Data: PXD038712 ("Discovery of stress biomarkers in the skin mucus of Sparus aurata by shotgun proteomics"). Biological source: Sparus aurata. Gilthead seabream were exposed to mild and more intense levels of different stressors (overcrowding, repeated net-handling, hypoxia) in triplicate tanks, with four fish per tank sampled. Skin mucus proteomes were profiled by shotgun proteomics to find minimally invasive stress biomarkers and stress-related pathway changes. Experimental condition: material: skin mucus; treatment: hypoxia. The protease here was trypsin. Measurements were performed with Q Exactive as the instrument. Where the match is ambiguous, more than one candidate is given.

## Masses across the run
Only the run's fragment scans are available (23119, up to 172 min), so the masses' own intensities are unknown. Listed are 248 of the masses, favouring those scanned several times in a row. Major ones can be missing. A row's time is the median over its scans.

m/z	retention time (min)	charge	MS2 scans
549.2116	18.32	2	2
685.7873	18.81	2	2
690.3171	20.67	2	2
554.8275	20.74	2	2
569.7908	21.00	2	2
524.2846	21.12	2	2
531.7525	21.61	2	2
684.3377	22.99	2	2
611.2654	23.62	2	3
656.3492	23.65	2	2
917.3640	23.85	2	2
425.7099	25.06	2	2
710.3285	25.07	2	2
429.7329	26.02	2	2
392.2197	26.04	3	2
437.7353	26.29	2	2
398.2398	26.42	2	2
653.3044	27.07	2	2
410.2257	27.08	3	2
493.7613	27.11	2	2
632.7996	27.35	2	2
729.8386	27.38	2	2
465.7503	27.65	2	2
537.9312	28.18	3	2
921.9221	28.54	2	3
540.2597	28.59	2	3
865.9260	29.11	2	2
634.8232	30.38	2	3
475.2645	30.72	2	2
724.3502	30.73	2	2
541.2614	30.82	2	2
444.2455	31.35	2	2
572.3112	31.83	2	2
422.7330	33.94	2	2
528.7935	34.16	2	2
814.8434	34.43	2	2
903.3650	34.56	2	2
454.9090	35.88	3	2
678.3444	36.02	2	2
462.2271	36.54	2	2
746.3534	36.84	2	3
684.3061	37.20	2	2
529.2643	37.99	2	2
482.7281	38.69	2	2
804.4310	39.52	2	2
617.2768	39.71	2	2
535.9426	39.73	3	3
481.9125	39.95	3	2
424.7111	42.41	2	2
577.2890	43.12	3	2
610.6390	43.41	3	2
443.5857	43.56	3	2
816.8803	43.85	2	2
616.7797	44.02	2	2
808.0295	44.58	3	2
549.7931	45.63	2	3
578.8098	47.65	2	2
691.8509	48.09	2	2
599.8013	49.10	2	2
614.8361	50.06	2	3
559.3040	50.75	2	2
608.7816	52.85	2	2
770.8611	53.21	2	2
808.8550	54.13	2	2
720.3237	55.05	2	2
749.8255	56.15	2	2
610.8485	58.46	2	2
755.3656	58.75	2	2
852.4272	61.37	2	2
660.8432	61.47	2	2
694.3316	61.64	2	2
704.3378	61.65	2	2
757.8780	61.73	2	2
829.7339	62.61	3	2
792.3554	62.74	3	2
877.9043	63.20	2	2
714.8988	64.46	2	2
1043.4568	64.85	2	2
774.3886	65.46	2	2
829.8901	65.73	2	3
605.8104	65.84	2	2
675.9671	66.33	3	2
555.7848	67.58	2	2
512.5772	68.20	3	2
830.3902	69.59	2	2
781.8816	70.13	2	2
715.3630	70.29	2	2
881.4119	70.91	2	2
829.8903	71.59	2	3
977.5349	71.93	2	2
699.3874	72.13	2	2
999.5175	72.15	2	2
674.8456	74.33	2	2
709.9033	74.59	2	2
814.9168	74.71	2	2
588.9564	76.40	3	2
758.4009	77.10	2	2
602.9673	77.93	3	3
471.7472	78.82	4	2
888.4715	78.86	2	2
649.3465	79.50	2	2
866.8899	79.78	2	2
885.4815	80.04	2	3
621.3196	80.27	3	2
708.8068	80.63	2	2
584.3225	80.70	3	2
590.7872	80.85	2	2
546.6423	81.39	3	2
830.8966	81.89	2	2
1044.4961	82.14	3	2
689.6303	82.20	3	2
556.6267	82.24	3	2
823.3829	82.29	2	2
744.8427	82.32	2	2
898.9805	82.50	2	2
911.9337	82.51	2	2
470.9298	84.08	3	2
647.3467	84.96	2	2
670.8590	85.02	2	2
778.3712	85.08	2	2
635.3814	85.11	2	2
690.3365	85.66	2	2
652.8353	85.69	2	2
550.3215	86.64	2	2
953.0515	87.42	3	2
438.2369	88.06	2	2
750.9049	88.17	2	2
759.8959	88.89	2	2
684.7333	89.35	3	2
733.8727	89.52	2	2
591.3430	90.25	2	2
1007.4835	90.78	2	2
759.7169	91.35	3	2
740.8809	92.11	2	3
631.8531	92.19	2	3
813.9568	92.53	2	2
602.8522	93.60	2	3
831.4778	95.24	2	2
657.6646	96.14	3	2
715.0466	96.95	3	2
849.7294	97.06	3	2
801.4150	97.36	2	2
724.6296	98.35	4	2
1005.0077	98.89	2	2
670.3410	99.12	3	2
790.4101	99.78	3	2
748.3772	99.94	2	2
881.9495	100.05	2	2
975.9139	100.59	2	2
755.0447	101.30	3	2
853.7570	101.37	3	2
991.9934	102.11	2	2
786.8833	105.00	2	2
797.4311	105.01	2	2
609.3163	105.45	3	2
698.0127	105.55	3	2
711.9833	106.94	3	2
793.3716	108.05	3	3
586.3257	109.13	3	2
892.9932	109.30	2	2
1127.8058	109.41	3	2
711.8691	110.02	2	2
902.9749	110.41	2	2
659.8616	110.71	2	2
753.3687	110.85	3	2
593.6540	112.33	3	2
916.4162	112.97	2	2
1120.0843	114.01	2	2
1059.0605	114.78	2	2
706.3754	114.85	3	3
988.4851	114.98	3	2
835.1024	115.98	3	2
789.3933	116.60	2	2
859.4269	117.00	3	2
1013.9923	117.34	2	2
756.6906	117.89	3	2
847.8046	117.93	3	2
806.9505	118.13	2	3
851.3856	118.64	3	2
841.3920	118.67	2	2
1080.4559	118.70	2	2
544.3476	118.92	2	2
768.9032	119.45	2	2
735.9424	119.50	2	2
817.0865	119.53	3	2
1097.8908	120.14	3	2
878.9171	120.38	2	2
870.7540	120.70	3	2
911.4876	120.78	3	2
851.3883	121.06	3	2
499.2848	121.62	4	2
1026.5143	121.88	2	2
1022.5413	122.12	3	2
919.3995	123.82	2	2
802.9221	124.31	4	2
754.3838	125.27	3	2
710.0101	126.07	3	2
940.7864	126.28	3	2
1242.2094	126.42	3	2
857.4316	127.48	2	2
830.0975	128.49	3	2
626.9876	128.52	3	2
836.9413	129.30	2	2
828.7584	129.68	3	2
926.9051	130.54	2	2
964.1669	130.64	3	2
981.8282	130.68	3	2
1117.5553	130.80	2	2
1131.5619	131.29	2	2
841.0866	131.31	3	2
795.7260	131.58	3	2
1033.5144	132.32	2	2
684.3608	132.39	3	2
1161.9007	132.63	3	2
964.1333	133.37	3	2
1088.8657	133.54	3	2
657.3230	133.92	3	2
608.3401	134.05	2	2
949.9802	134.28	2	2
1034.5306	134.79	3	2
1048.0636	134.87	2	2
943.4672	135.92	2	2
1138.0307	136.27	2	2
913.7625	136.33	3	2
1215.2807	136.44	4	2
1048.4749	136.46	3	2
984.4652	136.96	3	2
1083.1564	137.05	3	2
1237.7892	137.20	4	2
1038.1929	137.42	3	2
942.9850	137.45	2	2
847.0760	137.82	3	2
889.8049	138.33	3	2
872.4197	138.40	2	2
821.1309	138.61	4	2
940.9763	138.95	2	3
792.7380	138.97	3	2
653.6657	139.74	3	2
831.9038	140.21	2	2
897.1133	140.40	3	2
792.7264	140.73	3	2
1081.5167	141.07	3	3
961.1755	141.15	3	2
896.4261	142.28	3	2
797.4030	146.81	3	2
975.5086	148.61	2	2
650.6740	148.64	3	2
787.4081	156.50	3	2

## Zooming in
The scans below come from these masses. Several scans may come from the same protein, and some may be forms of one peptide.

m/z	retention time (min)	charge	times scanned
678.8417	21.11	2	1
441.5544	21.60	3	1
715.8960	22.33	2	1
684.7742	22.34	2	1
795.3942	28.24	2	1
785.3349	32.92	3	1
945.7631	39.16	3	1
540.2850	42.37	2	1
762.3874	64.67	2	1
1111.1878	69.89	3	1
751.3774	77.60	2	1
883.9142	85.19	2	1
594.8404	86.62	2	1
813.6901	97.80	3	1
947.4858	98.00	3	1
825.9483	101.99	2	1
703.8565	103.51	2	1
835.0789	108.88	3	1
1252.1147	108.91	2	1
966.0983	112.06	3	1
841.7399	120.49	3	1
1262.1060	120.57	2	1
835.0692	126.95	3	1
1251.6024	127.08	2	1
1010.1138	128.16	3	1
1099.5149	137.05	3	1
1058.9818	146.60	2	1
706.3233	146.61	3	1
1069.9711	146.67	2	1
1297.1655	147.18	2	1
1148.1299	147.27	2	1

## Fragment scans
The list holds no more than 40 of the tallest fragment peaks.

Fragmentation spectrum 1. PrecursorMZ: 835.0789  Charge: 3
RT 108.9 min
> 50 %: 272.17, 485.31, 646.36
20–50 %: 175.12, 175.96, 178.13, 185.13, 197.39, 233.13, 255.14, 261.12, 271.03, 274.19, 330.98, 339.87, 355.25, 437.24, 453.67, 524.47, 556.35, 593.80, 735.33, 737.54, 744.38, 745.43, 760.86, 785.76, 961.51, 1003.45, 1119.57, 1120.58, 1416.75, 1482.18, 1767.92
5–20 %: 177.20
Possible peptides:
1) WSPNTNQIQSVETGDTVGFAVPR, 0.90
Explained peaks: 175.12 = y1+; 255.14 = y2-NH3+; 272.17 = y2+; 646.36 = y6+; 745.43 = y7+; 961.51 = y9+; 1119.57 = y11+; 1120.58 = y11+ iso1

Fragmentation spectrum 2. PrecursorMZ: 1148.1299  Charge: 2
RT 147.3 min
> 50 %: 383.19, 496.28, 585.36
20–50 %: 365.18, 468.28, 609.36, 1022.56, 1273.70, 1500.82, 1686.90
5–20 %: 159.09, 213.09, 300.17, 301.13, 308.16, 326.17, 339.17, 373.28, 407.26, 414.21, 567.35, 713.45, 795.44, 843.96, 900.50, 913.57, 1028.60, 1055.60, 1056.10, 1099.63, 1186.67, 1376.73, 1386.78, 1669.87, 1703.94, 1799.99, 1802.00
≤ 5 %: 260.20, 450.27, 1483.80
Possible peptides:
1) [Gln->pyro-Glu]-QLTGLLWNLSSADSLKPDLLK, 0.99
Explained peaks: 159.09 = immonium W; 213.09 = int PD; 260.20 = y2+; 300.17 = int LW; 301.13 = int WN; 308.16 = b3-H2O+; 326.17 = b3+; 365.18 = b4-H2O+; 373.28 = y3+; 383.19 = b4+; 414.21 = int LWN; 468.28 = a5+; 496.28 = b5+; 567.35 = y5-H2O+; 585.36 = y5+; 609.36 = b6+; 713.45 = y6+; 795.44 = b7+; 843.96 = y15++; 900.50 = y16++; 913.57 = y8+; 1022.56 = b9+; 1028.60 = y9+; 1099.63 = y10+; 1186.67 = y11+; 1273.70 = y12+; 1386.78 = y13+; 1483.80 = y14-NH3+; 1500.82 = y14+; 1669.87 = y15-NH3+; 1686.90 = y15+; 1799.99 = y16+

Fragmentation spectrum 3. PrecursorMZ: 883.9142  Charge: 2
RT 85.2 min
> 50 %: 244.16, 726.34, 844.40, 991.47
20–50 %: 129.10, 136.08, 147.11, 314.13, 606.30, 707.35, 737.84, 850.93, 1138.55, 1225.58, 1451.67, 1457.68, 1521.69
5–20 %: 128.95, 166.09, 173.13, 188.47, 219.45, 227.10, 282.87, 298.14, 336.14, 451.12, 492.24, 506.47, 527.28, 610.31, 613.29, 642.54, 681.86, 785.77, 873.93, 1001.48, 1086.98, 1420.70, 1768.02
Possible peptides:
1) ISDPESFFHTTGC[Carbamidomethyl]LR, 0.99
Explained peaks: 173.13 = a2+; 227.10 = int PE; 298.14 = b3-H2O+; 314.13 = int PES; 606.30 = y5+; 613.29 = y10++; 707.35 = y6+; 726.34 = y12++; 844.40 = y7+; 991.47 = y8+; 1138.55 = y9+; 1225.58 = y10+; 1451.67 = y12+

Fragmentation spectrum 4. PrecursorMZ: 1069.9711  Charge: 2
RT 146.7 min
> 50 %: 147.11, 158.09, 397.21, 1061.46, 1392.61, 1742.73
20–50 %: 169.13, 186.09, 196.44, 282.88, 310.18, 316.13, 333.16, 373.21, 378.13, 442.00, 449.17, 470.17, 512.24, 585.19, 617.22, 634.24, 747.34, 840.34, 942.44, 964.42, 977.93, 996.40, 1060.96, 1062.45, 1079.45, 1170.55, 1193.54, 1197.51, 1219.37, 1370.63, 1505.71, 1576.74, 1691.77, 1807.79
Possible peptides:
1) NAFDDAIAELDTLSEDSYK + a sodium ion in place of a proton (+21.982 Da) (site open), 0.90
Explained peaks: 147.11 = y1+; 158.09 = a2+; 186.09 = b2+; 310.18 = y2+; 316.13 = b3-NH3+; 333.16 = b3+; 378.13 = int FDD; 397.21 = y3+; 449.17 = int AFDD; 512.24 = y4+; 617.22 = b6-NH3+; 634.24 = b6+; 747.34 = b7+; 942.44 = y8+; 1060.96 = p-H2O++; 1061.46 = p-NH3++; 1079.45 = y9+; 1197.51 = b11+; 1392.61 = y12+; 1505.71 = y13+; 1576.74 = y14+; 1691.77 = y15+; 1742.73 = b16+

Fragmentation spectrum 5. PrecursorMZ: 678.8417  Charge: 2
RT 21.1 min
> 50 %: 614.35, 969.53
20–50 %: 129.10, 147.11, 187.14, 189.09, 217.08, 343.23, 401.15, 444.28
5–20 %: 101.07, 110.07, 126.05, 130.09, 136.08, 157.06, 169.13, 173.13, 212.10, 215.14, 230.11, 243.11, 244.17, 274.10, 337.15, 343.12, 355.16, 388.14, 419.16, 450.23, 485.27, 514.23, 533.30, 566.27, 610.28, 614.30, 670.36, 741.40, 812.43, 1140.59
Possible peptides:
1) SEGNPSNQVTPVK, 0.99
Explained peaks: 101.07 = immonium Q; 129.10 = y1-H2O+; 130.09 = y1-NH3+; 147.11 = y1+; 189.09 = a2+; 217.08 = b2+; 274.10 = b3+; 343.23 = y3+; 388.14 = b4+; 444.28 = y4+; 485.27 = y9++; 969.53 = y9+; 1140.59 = y11+

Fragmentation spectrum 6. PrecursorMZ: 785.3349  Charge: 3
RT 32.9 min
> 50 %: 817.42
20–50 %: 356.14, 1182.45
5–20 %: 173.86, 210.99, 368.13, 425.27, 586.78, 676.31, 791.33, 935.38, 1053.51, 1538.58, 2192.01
Possible peptides:
1) REDFQDGSC[Carbamidomethyl]SPEEPGSGSASVR, 0.60
Explained peaks: 356.14 = int PEE; 586.78 = y12++; 676.31 = b5+; 791.33 = b6+; 817.42 = y9+; 935.38 = b8+; 1182.45 = b10+

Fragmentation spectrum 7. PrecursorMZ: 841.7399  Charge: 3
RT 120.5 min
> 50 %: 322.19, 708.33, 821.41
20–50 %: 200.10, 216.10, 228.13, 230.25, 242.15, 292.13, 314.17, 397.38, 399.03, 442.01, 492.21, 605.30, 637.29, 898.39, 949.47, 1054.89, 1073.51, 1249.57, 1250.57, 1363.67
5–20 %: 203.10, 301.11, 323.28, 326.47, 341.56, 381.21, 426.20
Possible peptides:
1) FSENQSLNLQIDNAQLAAEDFR, 0.90
Explained peaks: 301.11 = int DNA; 322.19 = y2+; 637.29 = y5+; 708.33 = y6+; 821.41 = y7+; 949.47 = y8+; 1249.57 = y11+

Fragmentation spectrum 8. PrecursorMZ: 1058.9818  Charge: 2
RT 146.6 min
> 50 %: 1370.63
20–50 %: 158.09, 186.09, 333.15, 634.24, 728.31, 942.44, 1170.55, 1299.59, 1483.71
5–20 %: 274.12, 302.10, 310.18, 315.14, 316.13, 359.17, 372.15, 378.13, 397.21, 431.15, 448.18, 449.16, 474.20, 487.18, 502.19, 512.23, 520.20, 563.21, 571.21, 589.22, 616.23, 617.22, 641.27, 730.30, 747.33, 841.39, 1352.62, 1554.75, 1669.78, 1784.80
Against scan 4, this peptide measures about 21.98 Da lighter. Recurring here: that scan's b2+, b3+, b6+, b7+, y2+, y3+, y4+ and y8+. Moved by the same mass: that scan's y12+ to 1370.63, y13+ to 1483.71, y14+ to 1554.75, y15+ to 1669.78.
Possible peptides:
1) NAFDDAIAELDTLSEDSYK, 0.99
Explained peaks: 158.09 = a2+; 186.09 = b2+; 302.10 = int DDA; 310.18 = y2+; 315.14 = b3-H2O+; 316.13 = b3-NH3+; 333.15 = b3+; 378.13 = int FDD; 397.21 = y3+; 431.15 = b4-NH3+; 448.18 = b4+; 449.16 = int AFDD; 512.23 = y4+; 563.21 = b5+; 616.23 = b6-H2O+; 617.22 = b6-NH3+; 634.24 = b6+; 641.27 = y5+; 728.31 = y6+; 730.30 = b7-NH3+; 747.33 = b7+; 841.39 = y7+; 942.44 = y8+; 1170.55 = y10+; 1299.59 = y11+; 1352.62 = y12-H2O+; 1370.63 = y12+; 1483.71 = y13+; 1554.75 = y14+; 1669.78 = y15+; 1784.80 = y16+

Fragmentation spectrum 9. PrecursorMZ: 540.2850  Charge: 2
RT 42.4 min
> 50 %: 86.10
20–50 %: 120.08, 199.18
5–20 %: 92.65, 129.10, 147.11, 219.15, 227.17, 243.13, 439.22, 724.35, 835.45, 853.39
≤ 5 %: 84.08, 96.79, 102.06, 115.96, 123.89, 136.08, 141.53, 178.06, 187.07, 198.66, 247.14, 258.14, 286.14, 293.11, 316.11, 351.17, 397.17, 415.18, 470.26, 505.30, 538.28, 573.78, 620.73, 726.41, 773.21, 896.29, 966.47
Possible peptides:
1) LLEGEVYEK, 0.99
Explained peaks: 84.08 = immonium K-NH3; 86.10 = immonium L/I; 102.06 = immonium E; 129.10 = y1-H2O+; 136.08 = immonium Y; 147.11 = y1+; 187.07 = int EG; 199.18 = a2+; 227.17 = b2+; 243.13 = int LE; 258.14 = y2-H2O+; 286.14 = int GEV; 293.11 = int YE; 316.11 = int EGE; 415.18 = int EGEV; 439.22 = y3+; 538.28 = y4+; 724.35 = y6+; 853.39 = y7+; 966.47 = y8+

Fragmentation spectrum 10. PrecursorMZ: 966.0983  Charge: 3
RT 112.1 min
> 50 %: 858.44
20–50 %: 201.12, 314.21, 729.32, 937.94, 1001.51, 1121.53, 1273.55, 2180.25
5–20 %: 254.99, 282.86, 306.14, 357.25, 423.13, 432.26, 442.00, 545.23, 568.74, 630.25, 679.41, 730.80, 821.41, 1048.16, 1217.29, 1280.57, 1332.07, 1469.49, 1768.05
Possible peptides:
1) YEEHAVPNAFDITEC[Carbamidomethyl]FDPNSQTGVR, 0.90
Explained peaks: 423.13 = int C[Carbamidomethyl]FD; 432.26 = y4+; 545.23 = int PNAFD; 630.25 = b5+; 729.32 = b6+; 858.44 = y8+; 1273.55 = b11+; 1280.57 = y11+

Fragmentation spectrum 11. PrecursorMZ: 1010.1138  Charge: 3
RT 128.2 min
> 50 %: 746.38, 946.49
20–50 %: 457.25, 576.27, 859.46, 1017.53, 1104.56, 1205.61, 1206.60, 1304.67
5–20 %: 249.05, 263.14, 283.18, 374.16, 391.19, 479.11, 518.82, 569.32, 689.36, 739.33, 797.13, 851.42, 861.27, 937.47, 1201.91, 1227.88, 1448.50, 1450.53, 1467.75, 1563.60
Possible peptides:
1) TTSC[Carbamidomethyl]C[Carbamidomethyl]FGGPDYSDLYVTSASLGLGQSER, 0.90
Explained peaks: 263.14 = int YV; 374.16 = y3-NH3+; 391.19 = y3+; 576.27 = y5+; 689.36 = y6+; 746.38 = y7+; 859.46 = y8+; 946.49 = y9+; 1017.53 = y10+; 1104.56 = y11+; 1205.61 = y12+; 1304.67 = y13+; 1448.50 = b13+; 1467.75 = y14+

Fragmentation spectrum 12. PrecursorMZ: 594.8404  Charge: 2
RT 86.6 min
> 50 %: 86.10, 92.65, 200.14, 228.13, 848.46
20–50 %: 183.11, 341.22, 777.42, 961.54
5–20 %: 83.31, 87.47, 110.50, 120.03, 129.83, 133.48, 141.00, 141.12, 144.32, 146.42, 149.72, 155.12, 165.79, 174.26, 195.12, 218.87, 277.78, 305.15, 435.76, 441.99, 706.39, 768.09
Possible peptides:
1) NILAAASPYIR, 0.90
Explained peaks: 86.10 = immonium L/I; 200.14 = a2+; 228.13 = b2+; 341.22 = b3+; 706.39 = y6+; 777.42 = y7+; 848.46 = y8+; 961.54 = y9+

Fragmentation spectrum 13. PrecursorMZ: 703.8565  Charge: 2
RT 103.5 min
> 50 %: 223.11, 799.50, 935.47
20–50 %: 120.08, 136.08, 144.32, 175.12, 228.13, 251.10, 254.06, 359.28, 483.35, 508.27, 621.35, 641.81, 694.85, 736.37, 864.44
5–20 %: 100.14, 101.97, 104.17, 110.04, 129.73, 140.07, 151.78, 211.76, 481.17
Possible peptides:
1) QTEIAQDIFWR, 0.99
Explained peaks: 120.08 = immonium F; 175.12 = y1+; 508.27 = y3+; 621.35 = y4+; 694.85 = p-H2O++; 736.37 = y5+; 864.44 = y6+; 935.47 = y7+

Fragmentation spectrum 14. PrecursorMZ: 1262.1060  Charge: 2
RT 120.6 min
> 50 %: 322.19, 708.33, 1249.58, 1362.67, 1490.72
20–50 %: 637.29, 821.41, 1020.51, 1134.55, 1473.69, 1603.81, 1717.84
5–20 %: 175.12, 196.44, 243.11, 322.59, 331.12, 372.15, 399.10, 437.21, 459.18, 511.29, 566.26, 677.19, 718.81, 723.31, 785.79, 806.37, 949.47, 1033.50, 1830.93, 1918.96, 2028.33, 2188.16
The same neutral mass as scan 7, in a different charge state and at about the same time. Recurring here: that scan's y2+, y5+, y6+, y7+, y8+ and y11+.
Possible peptides:
1) FSENQSLNLQIDNAQLAAEDFR, 0.99
Explained peaks: 175.12 = y1+; 243.11 = int NQ; 322.19 = y2+; 331.12 = int SEN; 372.15 = int ENQ; 437.21 = y3+; 459.18 = int SENQ; 566.26 = y4+; 637.29 = y5+; 708.33 = y6+; 806.37 = b7+; 821.41 = y7+; 949.47 = y8+; 1020.51 = y9+; 1033.50 = b9+; 1134.55 = y10+; 1249.58 = y11+; 1362.67 = y12+; 1473.69 = y13-NH3+; 1490.72 = y13+; 1603.81 = y14+; 1717.84 = y15+; 1830.93 = y16+

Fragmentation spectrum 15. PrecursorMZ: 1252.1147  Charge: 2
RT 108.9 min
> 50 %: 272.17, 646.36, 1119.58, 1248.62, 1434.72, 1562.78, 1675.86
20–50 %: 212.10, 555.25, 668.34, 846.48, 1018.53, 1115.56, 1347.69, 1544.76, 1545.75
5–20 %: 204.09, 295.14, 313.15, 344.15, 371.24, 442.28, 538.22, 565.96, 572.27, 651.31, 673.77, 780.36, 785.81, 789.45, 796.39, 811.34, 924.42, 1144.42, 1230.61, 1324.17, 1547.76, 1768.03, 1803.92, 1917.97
The same neutral mass as scan 1, in a different charge state and at about the same time. Shared peaks include scan 1's y2+, y6+ and y11+.
Possible peptides:
1) WSPNTNQIQSVETGDTVGFAVPR, 0.99
Explained peaks: 212.10 = int PN; 272.17 = y2+; 295.14 = int PNT-H2O; 313.15 = int PNT; 344.15 = int TNQ; 371.24 = y3+; 442.28 = y4+; 555.25 = int PNTNQ; 646.36 = y6+; 668.34 = int PNTNQI; 811.34 = b7-NH3+; 846.48 = y8+; 924.42 = b8-NH3+; 1018.53 = y10+; 1115.56 = y21++; 1119.58 = y11+; 1230.61 = y12-H2O+; 1248.62 = y12+; 1347.69 = y13+; 1434.72 = y14+; 1544.76 = y15-H2O+; 1545.75 = y15-NH3+; 1562.78 = y15+; 1675.86 = y16+; 1803.92 = y17+; 1917.97 = y18+

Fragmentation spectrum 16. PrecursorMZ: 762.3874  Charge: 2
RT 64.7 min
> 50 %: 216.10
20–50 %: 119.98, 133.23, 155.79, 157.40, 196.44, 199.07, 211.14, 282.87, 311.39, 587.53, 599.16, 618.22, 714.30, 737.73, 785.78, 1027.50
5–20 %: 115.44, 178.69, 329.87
Possible peptides:
1) NTAPLVITDVNHET, 0.60
Explained peaks: 199.07 = b2-NH3+; 216.10 = b2+; 714.30 = y6+; 1027.50 = y9+

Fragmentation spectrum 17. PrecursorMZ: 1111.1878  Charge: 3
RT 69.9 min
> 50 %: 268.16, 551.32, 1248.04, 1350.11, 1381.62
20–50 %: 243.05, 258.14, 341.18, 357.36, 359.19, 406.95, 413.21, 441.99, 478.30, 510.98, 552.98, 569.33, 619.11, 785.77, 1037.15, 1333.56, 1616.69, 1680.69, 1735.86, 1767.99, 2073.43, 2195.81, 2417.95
Possible peptides:
1) TVGTPIPAVPGSTNTGTVPTPDKDSDAM[Oxidation]ETDDK selected as M+1, 0.55
Explained peaks: 258.14 = b3+; 268.16 = int PAV; 341.18 = b4-H2O+; 359.19 = b4+; 478.30 = int PIPAV; 551.32 = b6-H2O+; 569.33 = b6+; 1248.04 = y24++; 1381.62 = y27++; 1616.69 = y15-CH4SO+; 1680.69 = y15+

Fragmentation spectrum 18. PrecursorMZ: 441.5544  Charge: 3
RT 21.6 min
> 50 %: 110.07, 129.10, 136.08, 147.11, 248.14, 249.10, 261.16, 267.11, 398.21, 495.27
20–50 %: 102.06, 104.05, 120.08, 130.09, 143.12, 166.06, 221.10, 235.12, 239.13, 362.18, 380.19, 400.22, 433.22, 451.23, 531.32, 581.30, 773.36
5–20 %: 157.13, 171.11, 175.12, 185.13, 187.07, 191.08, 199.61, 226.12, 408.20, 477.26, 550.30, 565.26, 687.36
Possible peptides:
1) EHIAVYDPHGGK, 0.99
Explained peaks: 102.06 = a1+; 110.07 = immonium H; 129.10 = y1-H2O+; 130.09 = y1-NH3+; 136.08 = immonium Y; 143.12 = int AV-CO; 147.11 = y1+; 157.13 = int IA-CO; 171.11 = int AV; 185.13 = int IA; 199.61 = y4++; 226.12 = b4++; 235.12 = int PH; 248.14 = y5++; 249.10 = b2-H2O+; 261.16 = y3+; 267.11 = b2+; 362.18 = b3-H2O+; 380.19 = b3+; 398.21 = y4+; 433.22 = b4-H2O+; 451.23 = b4+; 495.27 = y5+; 550.30 = b5+; 773.36 = y7+

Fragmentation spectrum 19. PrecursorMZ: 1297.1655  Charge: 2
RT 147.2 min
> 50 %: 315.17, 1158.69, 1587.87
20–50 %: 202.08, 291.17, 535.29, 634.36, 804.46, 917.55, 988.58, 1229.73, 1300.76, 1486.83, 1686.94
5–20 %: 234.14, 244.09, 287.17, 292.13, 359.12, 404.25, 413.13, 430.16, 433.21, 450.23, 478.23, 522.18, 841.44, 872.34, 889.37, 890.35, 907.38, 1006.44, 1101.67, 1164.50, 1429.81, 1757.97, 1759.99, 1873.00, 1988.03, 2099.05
Possible peptides:
1) SNLYQDDAVTGEAAGLALGLVMLGSK, 0.99
Explained peaks: 202.08 = b2+; 234.14 = y2+; 244.09 = int QD; 287.17 = a3+; 291.17 = y3+; 292.13 = int YQ; 315.17 = b3+; 359.12 = int QDD; 404.25 = y4+; 430.16 = int QDDA; 450.23 = a4+; 478.23 = b4+; 522.18 = int YQDD; 535.29 = y5+; 634.36 = y6+; 804.46 = y8+; 889.37 = b8-H2O+; 890.35 = b8-NH3+; 907.38 = b8+; 917.55 = y9+; 988.58 = y10+; 1006.44 = b9+; 1101.67 = y11+; 1158.69 = y12+; 1229.73 = y13+; 1300.76 = y14+; 1429.81 = y15+; 1486.83 = y16+; 1587.87 = y17+; 1686.94 = y18+; 1757.97 = y19+; 1873.00 = y20+; 1988.03 = y21+; 2099.05 = y22-NH3+

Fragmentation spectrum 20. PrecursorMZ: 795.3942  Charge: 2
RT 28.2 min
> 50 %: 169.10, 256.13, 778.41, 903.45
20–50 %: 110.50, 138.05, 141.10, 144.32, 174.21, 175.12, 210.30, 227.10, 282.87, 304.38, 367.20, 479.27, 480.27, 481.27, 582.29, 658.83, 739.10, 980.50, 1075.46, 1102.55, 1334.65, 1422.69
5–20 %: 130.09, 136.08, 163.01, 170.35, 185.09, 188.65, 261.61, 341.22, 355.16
Possible peptides:
1) PASPEQTTPVSQGYK, 0.90
Explained peaks: 130.09 = y1-NH3+; 136.08 = immonium Y; 141.10 = a2+; 169.10 = b2+; 185.09 = int SP; 227.10 = int PE; 256.13 = b3+; 355.16 = int PEQ; 367.20 = y3+; 582.29 = y5+; 658.83 = y12-H2O++; 778.41 = y7+; 980.50 = y9+; 1334.65 = y12+

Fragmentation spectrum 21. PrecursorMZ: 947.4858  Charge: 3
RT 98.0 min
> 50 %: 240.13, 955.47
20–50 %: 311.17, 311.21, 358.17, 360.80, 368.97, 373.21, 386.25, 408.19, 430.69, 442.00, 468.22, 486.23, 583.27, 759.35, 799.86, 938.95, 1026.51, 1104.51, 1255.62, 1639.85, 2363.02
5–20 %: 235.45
Possible peptides:
1) AANTQPAAVPAPAAAAAAAEVAPVN[Deamidated]GVDPEK, 0.55
Explained peaks: 240.13 = int PAA; 311.17 = int APAA; 358.17 = b4+; 373.21 = y3+; 468.22 = b5-H2O+; 486.23 = b5+; 583.27 = b6+; 759.35 = y7+; 955.47 = y9+; 1026.51 = y10+

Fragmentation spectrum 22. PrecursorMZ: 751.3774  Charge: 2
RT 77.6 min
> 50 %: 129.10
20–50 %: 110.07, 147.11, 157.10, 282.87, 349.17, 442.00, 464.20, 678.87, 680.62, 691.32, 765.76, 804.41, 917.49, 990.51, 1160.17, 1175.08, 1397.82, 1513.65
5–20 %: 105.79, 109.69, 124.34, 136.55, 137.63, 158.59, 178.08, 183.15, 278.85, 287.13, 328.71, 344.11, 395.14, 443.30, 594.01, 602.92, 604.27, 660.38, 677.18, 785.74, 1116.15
Possible peptides:
1) GVDGQQLLNLDSDK, 0.99
Explained peaks: 129.10 = a2+; 147.11 = y1+; 157.10 = b2+; 349.17 = y3+; 464.20 = y4+; 691.32 = y6+; 804.41 = y7+; 917.49 = y8+

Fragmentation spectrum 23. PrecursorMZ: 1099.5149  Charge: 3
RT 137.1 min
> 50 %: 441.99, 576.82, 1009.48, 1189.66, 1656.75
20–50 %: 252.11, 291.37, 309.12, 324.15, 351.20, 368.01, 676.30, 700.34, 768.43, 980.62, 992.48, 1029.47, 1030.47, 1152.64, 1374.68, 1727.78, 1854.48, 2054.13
Possible peptides:
1) SLTTGESGYIPSNYVAPSDSIQAEEWYFGK, 0.60
Explained peaks: 351.20 = y3+; 700.34 = y5+; 1009.48 = b10+; 1029.47 = y8+; 1030.47 = y8+ iso1; 1656.75 = y14+; 1727.78 = y15+

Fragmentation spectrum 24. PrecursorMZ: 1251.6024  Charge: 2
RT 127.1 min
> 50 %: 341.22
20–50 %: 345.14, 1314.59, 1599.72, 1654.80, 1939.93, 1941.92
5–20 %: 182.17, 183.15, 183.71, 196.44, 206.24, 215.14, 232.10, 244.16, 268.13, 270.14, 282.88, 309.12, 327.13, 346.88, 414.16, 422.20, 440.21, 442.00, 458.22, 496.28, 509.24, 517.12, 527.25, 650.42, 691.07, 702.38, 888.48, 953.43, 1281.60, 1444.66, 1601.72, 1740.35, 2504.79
Possible peptides:
1) SSSTLSPTSPIYDYDSVFVDPPK, 0.90
Explained peaks: 215.14 = int TL; 244.16 = y2+; 341.22 = y3+; 345.14 = b4-H2O+; 458.22 = b5-H2O+; 496.28 = int PTSPI; 702.38 = y6+; 888.48 = y8+; 1281.60 = y11+; 1444.66 = y12+; 1654.80 = y14+; 1939.93 = y17+

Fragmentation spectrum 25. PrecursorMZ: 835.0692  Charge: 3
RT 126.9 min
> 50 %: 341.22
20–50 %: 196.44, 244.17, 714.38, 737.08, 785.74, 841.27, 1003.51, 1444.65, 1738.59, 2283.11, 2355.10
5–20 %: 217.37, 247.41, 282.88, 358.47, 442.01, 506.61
Possible peptides:
1) SSSTLSPTSPIYDYDSVFVDPPK selected as M+1, 0.60
Explained peaks: 244.17 = y2+; 341.22 = y3+; 1003.51 = y9+; 1444.65 = y12+

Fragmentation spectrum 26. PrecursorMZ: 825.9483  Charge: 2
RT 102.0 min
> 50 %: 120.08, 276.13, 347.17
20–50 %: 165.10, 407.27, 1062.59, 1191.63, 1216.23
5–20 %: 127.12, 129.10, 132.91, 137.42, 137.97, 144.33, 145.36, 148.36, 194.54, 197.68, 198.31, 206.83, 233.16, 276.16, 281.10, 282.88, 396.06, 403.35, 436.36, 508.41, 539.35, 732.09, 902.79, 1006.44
Possible peptides:
1) FQALESGANNVIFIK, 0.90
Explained peaks: 120.08 = immonium F; 129.10 = y1-H2O+; 276.13 = b2+; 347.17 = b3+; 407.27 = y3+; 1062.59 = y10+; 1191.63 = y11+

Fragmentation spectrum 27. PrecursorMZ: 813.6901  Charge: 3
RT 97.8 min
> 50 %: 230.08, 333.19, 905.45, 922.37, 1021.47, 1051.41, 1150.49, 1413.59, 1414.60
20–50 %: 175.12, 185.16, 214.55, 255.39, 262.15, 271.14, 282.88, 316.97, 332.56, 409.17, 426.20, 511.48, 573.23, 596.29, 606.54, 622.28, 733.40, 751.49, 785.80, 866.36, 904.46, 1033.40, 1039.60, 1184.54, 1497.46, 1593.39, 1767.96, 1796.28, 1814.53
Possible peptides:
1) DNLTLWTSDNQVEGEDTEESR selected as M+1, 0.85
Explained peaks: 175.12 = y1+; 230.08 = b2+; 262.15 = y2+; 426.20 = b4-H2O+; 922.37 = y8+; 1033.40 = y9-H2O+; 1051.41 = y9+; 1150.49 = y10+

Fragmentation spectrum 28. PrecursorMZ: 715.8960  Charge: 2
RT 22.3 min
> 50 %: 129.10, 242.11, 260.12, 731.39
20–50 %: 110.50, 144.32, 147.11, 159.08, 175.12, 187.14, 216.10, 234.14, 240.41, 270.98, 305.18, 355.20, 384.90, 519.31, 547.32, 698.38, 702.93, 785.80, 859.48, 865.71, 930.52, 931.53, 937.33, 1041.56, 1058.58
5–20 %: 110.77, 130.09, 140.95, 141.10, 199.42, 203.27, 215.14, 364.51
Possible peptides:
1) SATIQAKPDTLASK, 0.99
Explained peaks: 129.10 = y1-H2O+; 130.09 = y1-NH3+; 147.11 = y1+; 159.08 = b2+; 187.14 = int TI-CO; 215.14 = int TI; 234.14 = y2+; 242.11 = b3-H2O+; 260.12 = b3+; 305.18 = y3+; 355.20 = b4-H2O+; 519.31 = y5+; 731.39 = y7+; 859.48 = y8+; 930.52 = y9+; 931.53 = y9+ iso1; 1041.56 = y10-NH3+; 1058.58 = y10+

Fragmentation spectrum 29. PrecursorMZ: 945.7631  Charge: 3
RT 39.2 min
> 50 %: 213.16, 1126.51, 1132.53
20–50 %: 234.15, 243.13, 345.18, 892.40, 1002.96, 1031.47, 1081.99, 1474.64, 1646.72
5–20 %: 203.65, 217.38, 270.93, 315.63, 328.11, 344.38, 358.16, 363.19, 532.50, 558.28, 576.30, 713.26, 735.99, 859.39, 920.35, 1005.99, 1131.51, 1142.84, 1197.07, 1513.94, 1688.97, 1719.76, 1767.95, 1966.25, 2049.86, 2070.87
Possible peptides:
1) VLEDTDTGSSIATASSSSPHSNDNVESK, 0.90
Explained peaks: 213.16 = b2+; 234.15 = y2+; 243.13 = int LE; 345.18 = y3-H2O+; 358.16 = int LED; 363.19 = y3+; 558.28 = b5+; 576.30 = y5+; 859.39 = y17++; 892.40 = y8+; 1002.96 = y20++; 1031.47 = y21++; 1081.99 = y22++; 1126.51 = y10+; 1474.64 = y14+; 1646.72 = y16+

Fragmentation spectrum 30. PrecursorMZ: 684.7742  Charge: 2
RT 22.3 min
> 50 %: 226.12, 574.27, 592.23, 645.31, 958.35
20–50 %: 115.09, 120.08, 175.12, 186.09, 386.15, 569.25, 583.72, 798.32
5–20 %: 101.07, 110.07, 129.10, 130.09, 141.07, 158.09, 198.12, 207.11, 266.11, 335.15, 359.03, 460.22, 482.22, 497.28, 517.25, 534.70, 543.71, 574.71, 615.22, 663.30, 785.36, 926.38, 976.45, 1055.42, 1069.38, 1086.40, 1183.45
Possible peptides:
1) ANPQC[Carbamidomethyl]NDSFC[Carbamidomethyl]R, 0.99
Explained peaks: 101.07 = immonium Q; 120.08 = immonium F; 158.09 = a2+; 175.12 = y1+; 186.09 = b2+; 198.12 = int PQ-CO; 226.12 = int PQ; 266.11 = b3-NH3+; 335.15 = y2+; 386.15 = int PQC[Carbamidomethyl]; 482.22 = y3+; 534.70 = y8-H2O++; 543.71 = y8++; 569.25 = y4+; 583.72 = y9-NH3++; 592.23 = y9++; 615.22 = int PQC[Carbamidomethyl]ND; 798.32 = y6+; 958.35 = y7+; 1069.38 = y8-NH3+; 1086.40 = y8+; 1183.45 = y9+

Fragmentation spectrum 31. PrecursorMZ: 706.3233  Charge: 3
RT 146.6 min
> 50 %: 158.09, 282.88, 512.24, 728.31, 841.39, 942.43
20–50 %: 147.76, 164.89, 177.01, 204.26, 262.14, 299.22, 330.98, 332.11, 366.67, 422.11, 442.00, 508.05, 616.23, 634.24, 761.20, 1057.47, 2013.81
The same neutral mass as scan 8, at another charge and at about the same time. Recurring here: that scan's b6+, y4+, y6+, y7+ and y8+.
Possible peptides:
1) NAFDDAIAELDTLSEDSYK, 0.90
Explained peaks: 158.09 = a2+; 332.11 = int SED; 512.24 = y4+; 616.23 = b6-H2O+; 634.24 = b6+; 728.31 = y6+; 841.39 = y7+; 942.43 = y8+; 1057.47 = y9+

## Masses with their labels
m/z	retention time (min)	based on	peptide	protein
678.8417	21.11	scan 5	SEGNPSNQVTPVK	GOLGA3
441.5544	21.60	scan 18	EHIAVYDPHGGK	Glutamine synthetase (A0A671YVC0)
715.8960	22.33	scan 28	SATIQAKPDTLASK	Uncharacterized LOC115576412 (A0A671WK44)
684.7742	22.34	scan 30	ANPQC[Carbamidomethyl]NDSFC[Carbamidomethyl]R	UBA5
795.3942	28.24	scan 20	PASPEQTTPVSQGYK	ppp1r9ala
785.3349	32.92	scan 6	REDFQDGSC[Carbamidomethyl]SPEEPGSGSASVR (uncertain)	EML3, if the peptide is right
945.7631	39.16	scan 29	VLEDTDTGSSIATASSSSPHSNDNVESK	Uncharacterized LOC115576412 (A0A671WK44)
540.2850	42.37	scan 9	LLEGEVYEK	Keratin 99 (A0A671TU92) (or a close relative)
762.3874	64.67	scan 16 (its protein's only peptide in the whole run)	NTAPLVITDVNHET (uncertain)	E3 ubiquitin-protein ligase TRIM39-like (A0A671VTT3), if the peptide is right (rests on one peptide)
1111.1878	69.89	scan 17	TVGTPIPAVPGSTNTGTVPTPDKDSDAM[Oxidation]ETDDK selected as M+1 (uncertain)	PSMD1, if the peptide is right
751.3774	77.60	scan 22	GVDGQQLLNLDSDK	ppp1r9ala
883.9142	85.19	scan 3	ISDPESFFHTTGC[Carbamidomethyl]LR	PKP1
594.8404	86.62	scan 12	NILAAASPYIR	GAN
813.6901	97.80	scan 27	DNLTLWTSDNQVEGEDTEESR selected as M+1	Tyrosine 3-monooxygenase/tryptophan 5-monooxygenase activation protein, beta polypeptide like (A0A671V5M6)
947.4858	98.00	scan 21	AANTQPAAVPAPAAAAAAAEVAPVN[Deamidated]GVDPEK (uncertain)	MARS1, if the peptide is right
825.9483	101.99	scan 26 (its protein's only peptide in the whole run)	FQALESGANNVIFIK	THUMPD1 (rests on one peptide)
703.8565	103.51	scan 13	QTEIAQDIFWR	MARS1
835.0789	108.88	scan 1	WSPNTNQIQSVETGDTVGFAVPR	RGN
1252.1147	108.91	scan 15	WSPNTNQIQSVETGDTVGFAVPR	RGN
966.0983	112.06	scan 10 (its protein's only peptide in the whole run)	YEEHAVPNAFDITEC[Carbamidomethyl]FDPNSQTGVR	hnmt (rests on one peptide)
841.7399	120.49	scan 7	FSENQSLNLQIDNAQLAAEDFR	Keratin 99 (A0A671TU92) (or a close relative)
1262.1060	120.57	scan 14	FSENQSLNLQIDNAQLAAEDFR	Keratin 99 (A0A671TU92) (or a close relative)
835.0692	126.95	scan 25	SSSTLSPTSPIYDYDSVFVDPPK selected as M+1 (uncertain)	PKP1, if the peptide is right
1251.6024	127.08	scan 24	SSSTLSPTSPIYDYDSVFVDPPK	PKP1
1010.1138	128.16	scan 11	TTSC[Carbamidomethyl]C[Carbamidomethyl]FGGPDYSDLYVTSASLGLGQSER	RGN
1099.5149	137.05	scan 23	SLTTGESGYIPSNYVAPSDSIQAEEWYFGK (uncertain)	a variant or close relative of yes1, if the peptide is right
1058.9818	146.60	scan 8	NAFDDAIAELDTLSEDSYK	Tyrosine 3-monooxygenase/tryptophan 5-monooxygenase activation protein, beta polypeptide like (A0A671V5M6)
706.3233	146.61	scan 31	NAFDDAIAELDTLSEDSYK	Tyrosine 3-monooxygenase/tryptophan 5-monooxygenase activation protein, beta polypeptide like (A0A671V5M6)
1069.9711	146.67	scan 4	NAFDDAIAELDTLSEDSYK + a sodium ion in place of a proton (+21.982 Da) (site open)	Tyrosine 3-monooxygenase/tryptophan 5-monooxygenase activation protein, beta polypeptide like (A0A671V5M6)
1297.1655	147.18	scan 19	SNLYQDDAVTGEAAGLALGLVMLGSK	PSMD1
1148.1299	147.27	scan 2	[Gln->pyro-Glu]-QLTGLLWNLSSADSLKPDLLK	PKP1

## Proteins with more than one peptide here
- Scans 1, 11 and 15: 2 peptides of Regucalcin (RGN, A0A671YSJ5). These scans cover residues 44-66 and 247-274 of its 301 residues.
- Scans 2, 3 and 24: 3 peptides of Plakophilin 1b (PKP1, A0A671YUV4). These scans cover residues 51-73, 378-398 and 419-433 of its 754 residues. Scan 25 may belong here too.
- Scans 4, 8, 27 and 31: 2 peptides of Tyrosine 3-monooxygenase/tryptophan 5-monooxygenase activation protein, beta polypeptide like (LOC115567184, A0A671V5M6). These scans cover residues 198-216 and 227-247 of its 248 residues.
- Scans 7, 9 and 14: 2 peptides of Keratin 99 (LOC115581206, A0A671TU92). These scans cover residues 232-253 and 470-478 of its 524 residues.
- Scans 20 and 22: 2 peptides of Neurabin-1 (ppp1r9ala, A0A671YJA8). These scans cover residues 334-348 and 1392-1405 of its 1459 residues.
- Scans 28 and 29: 2 peptides of Uncharacterized LOC115576412 (LOC115576412, A0A671WK44). These scans cover residues 704-731 and 748-761 of its 2113 residues.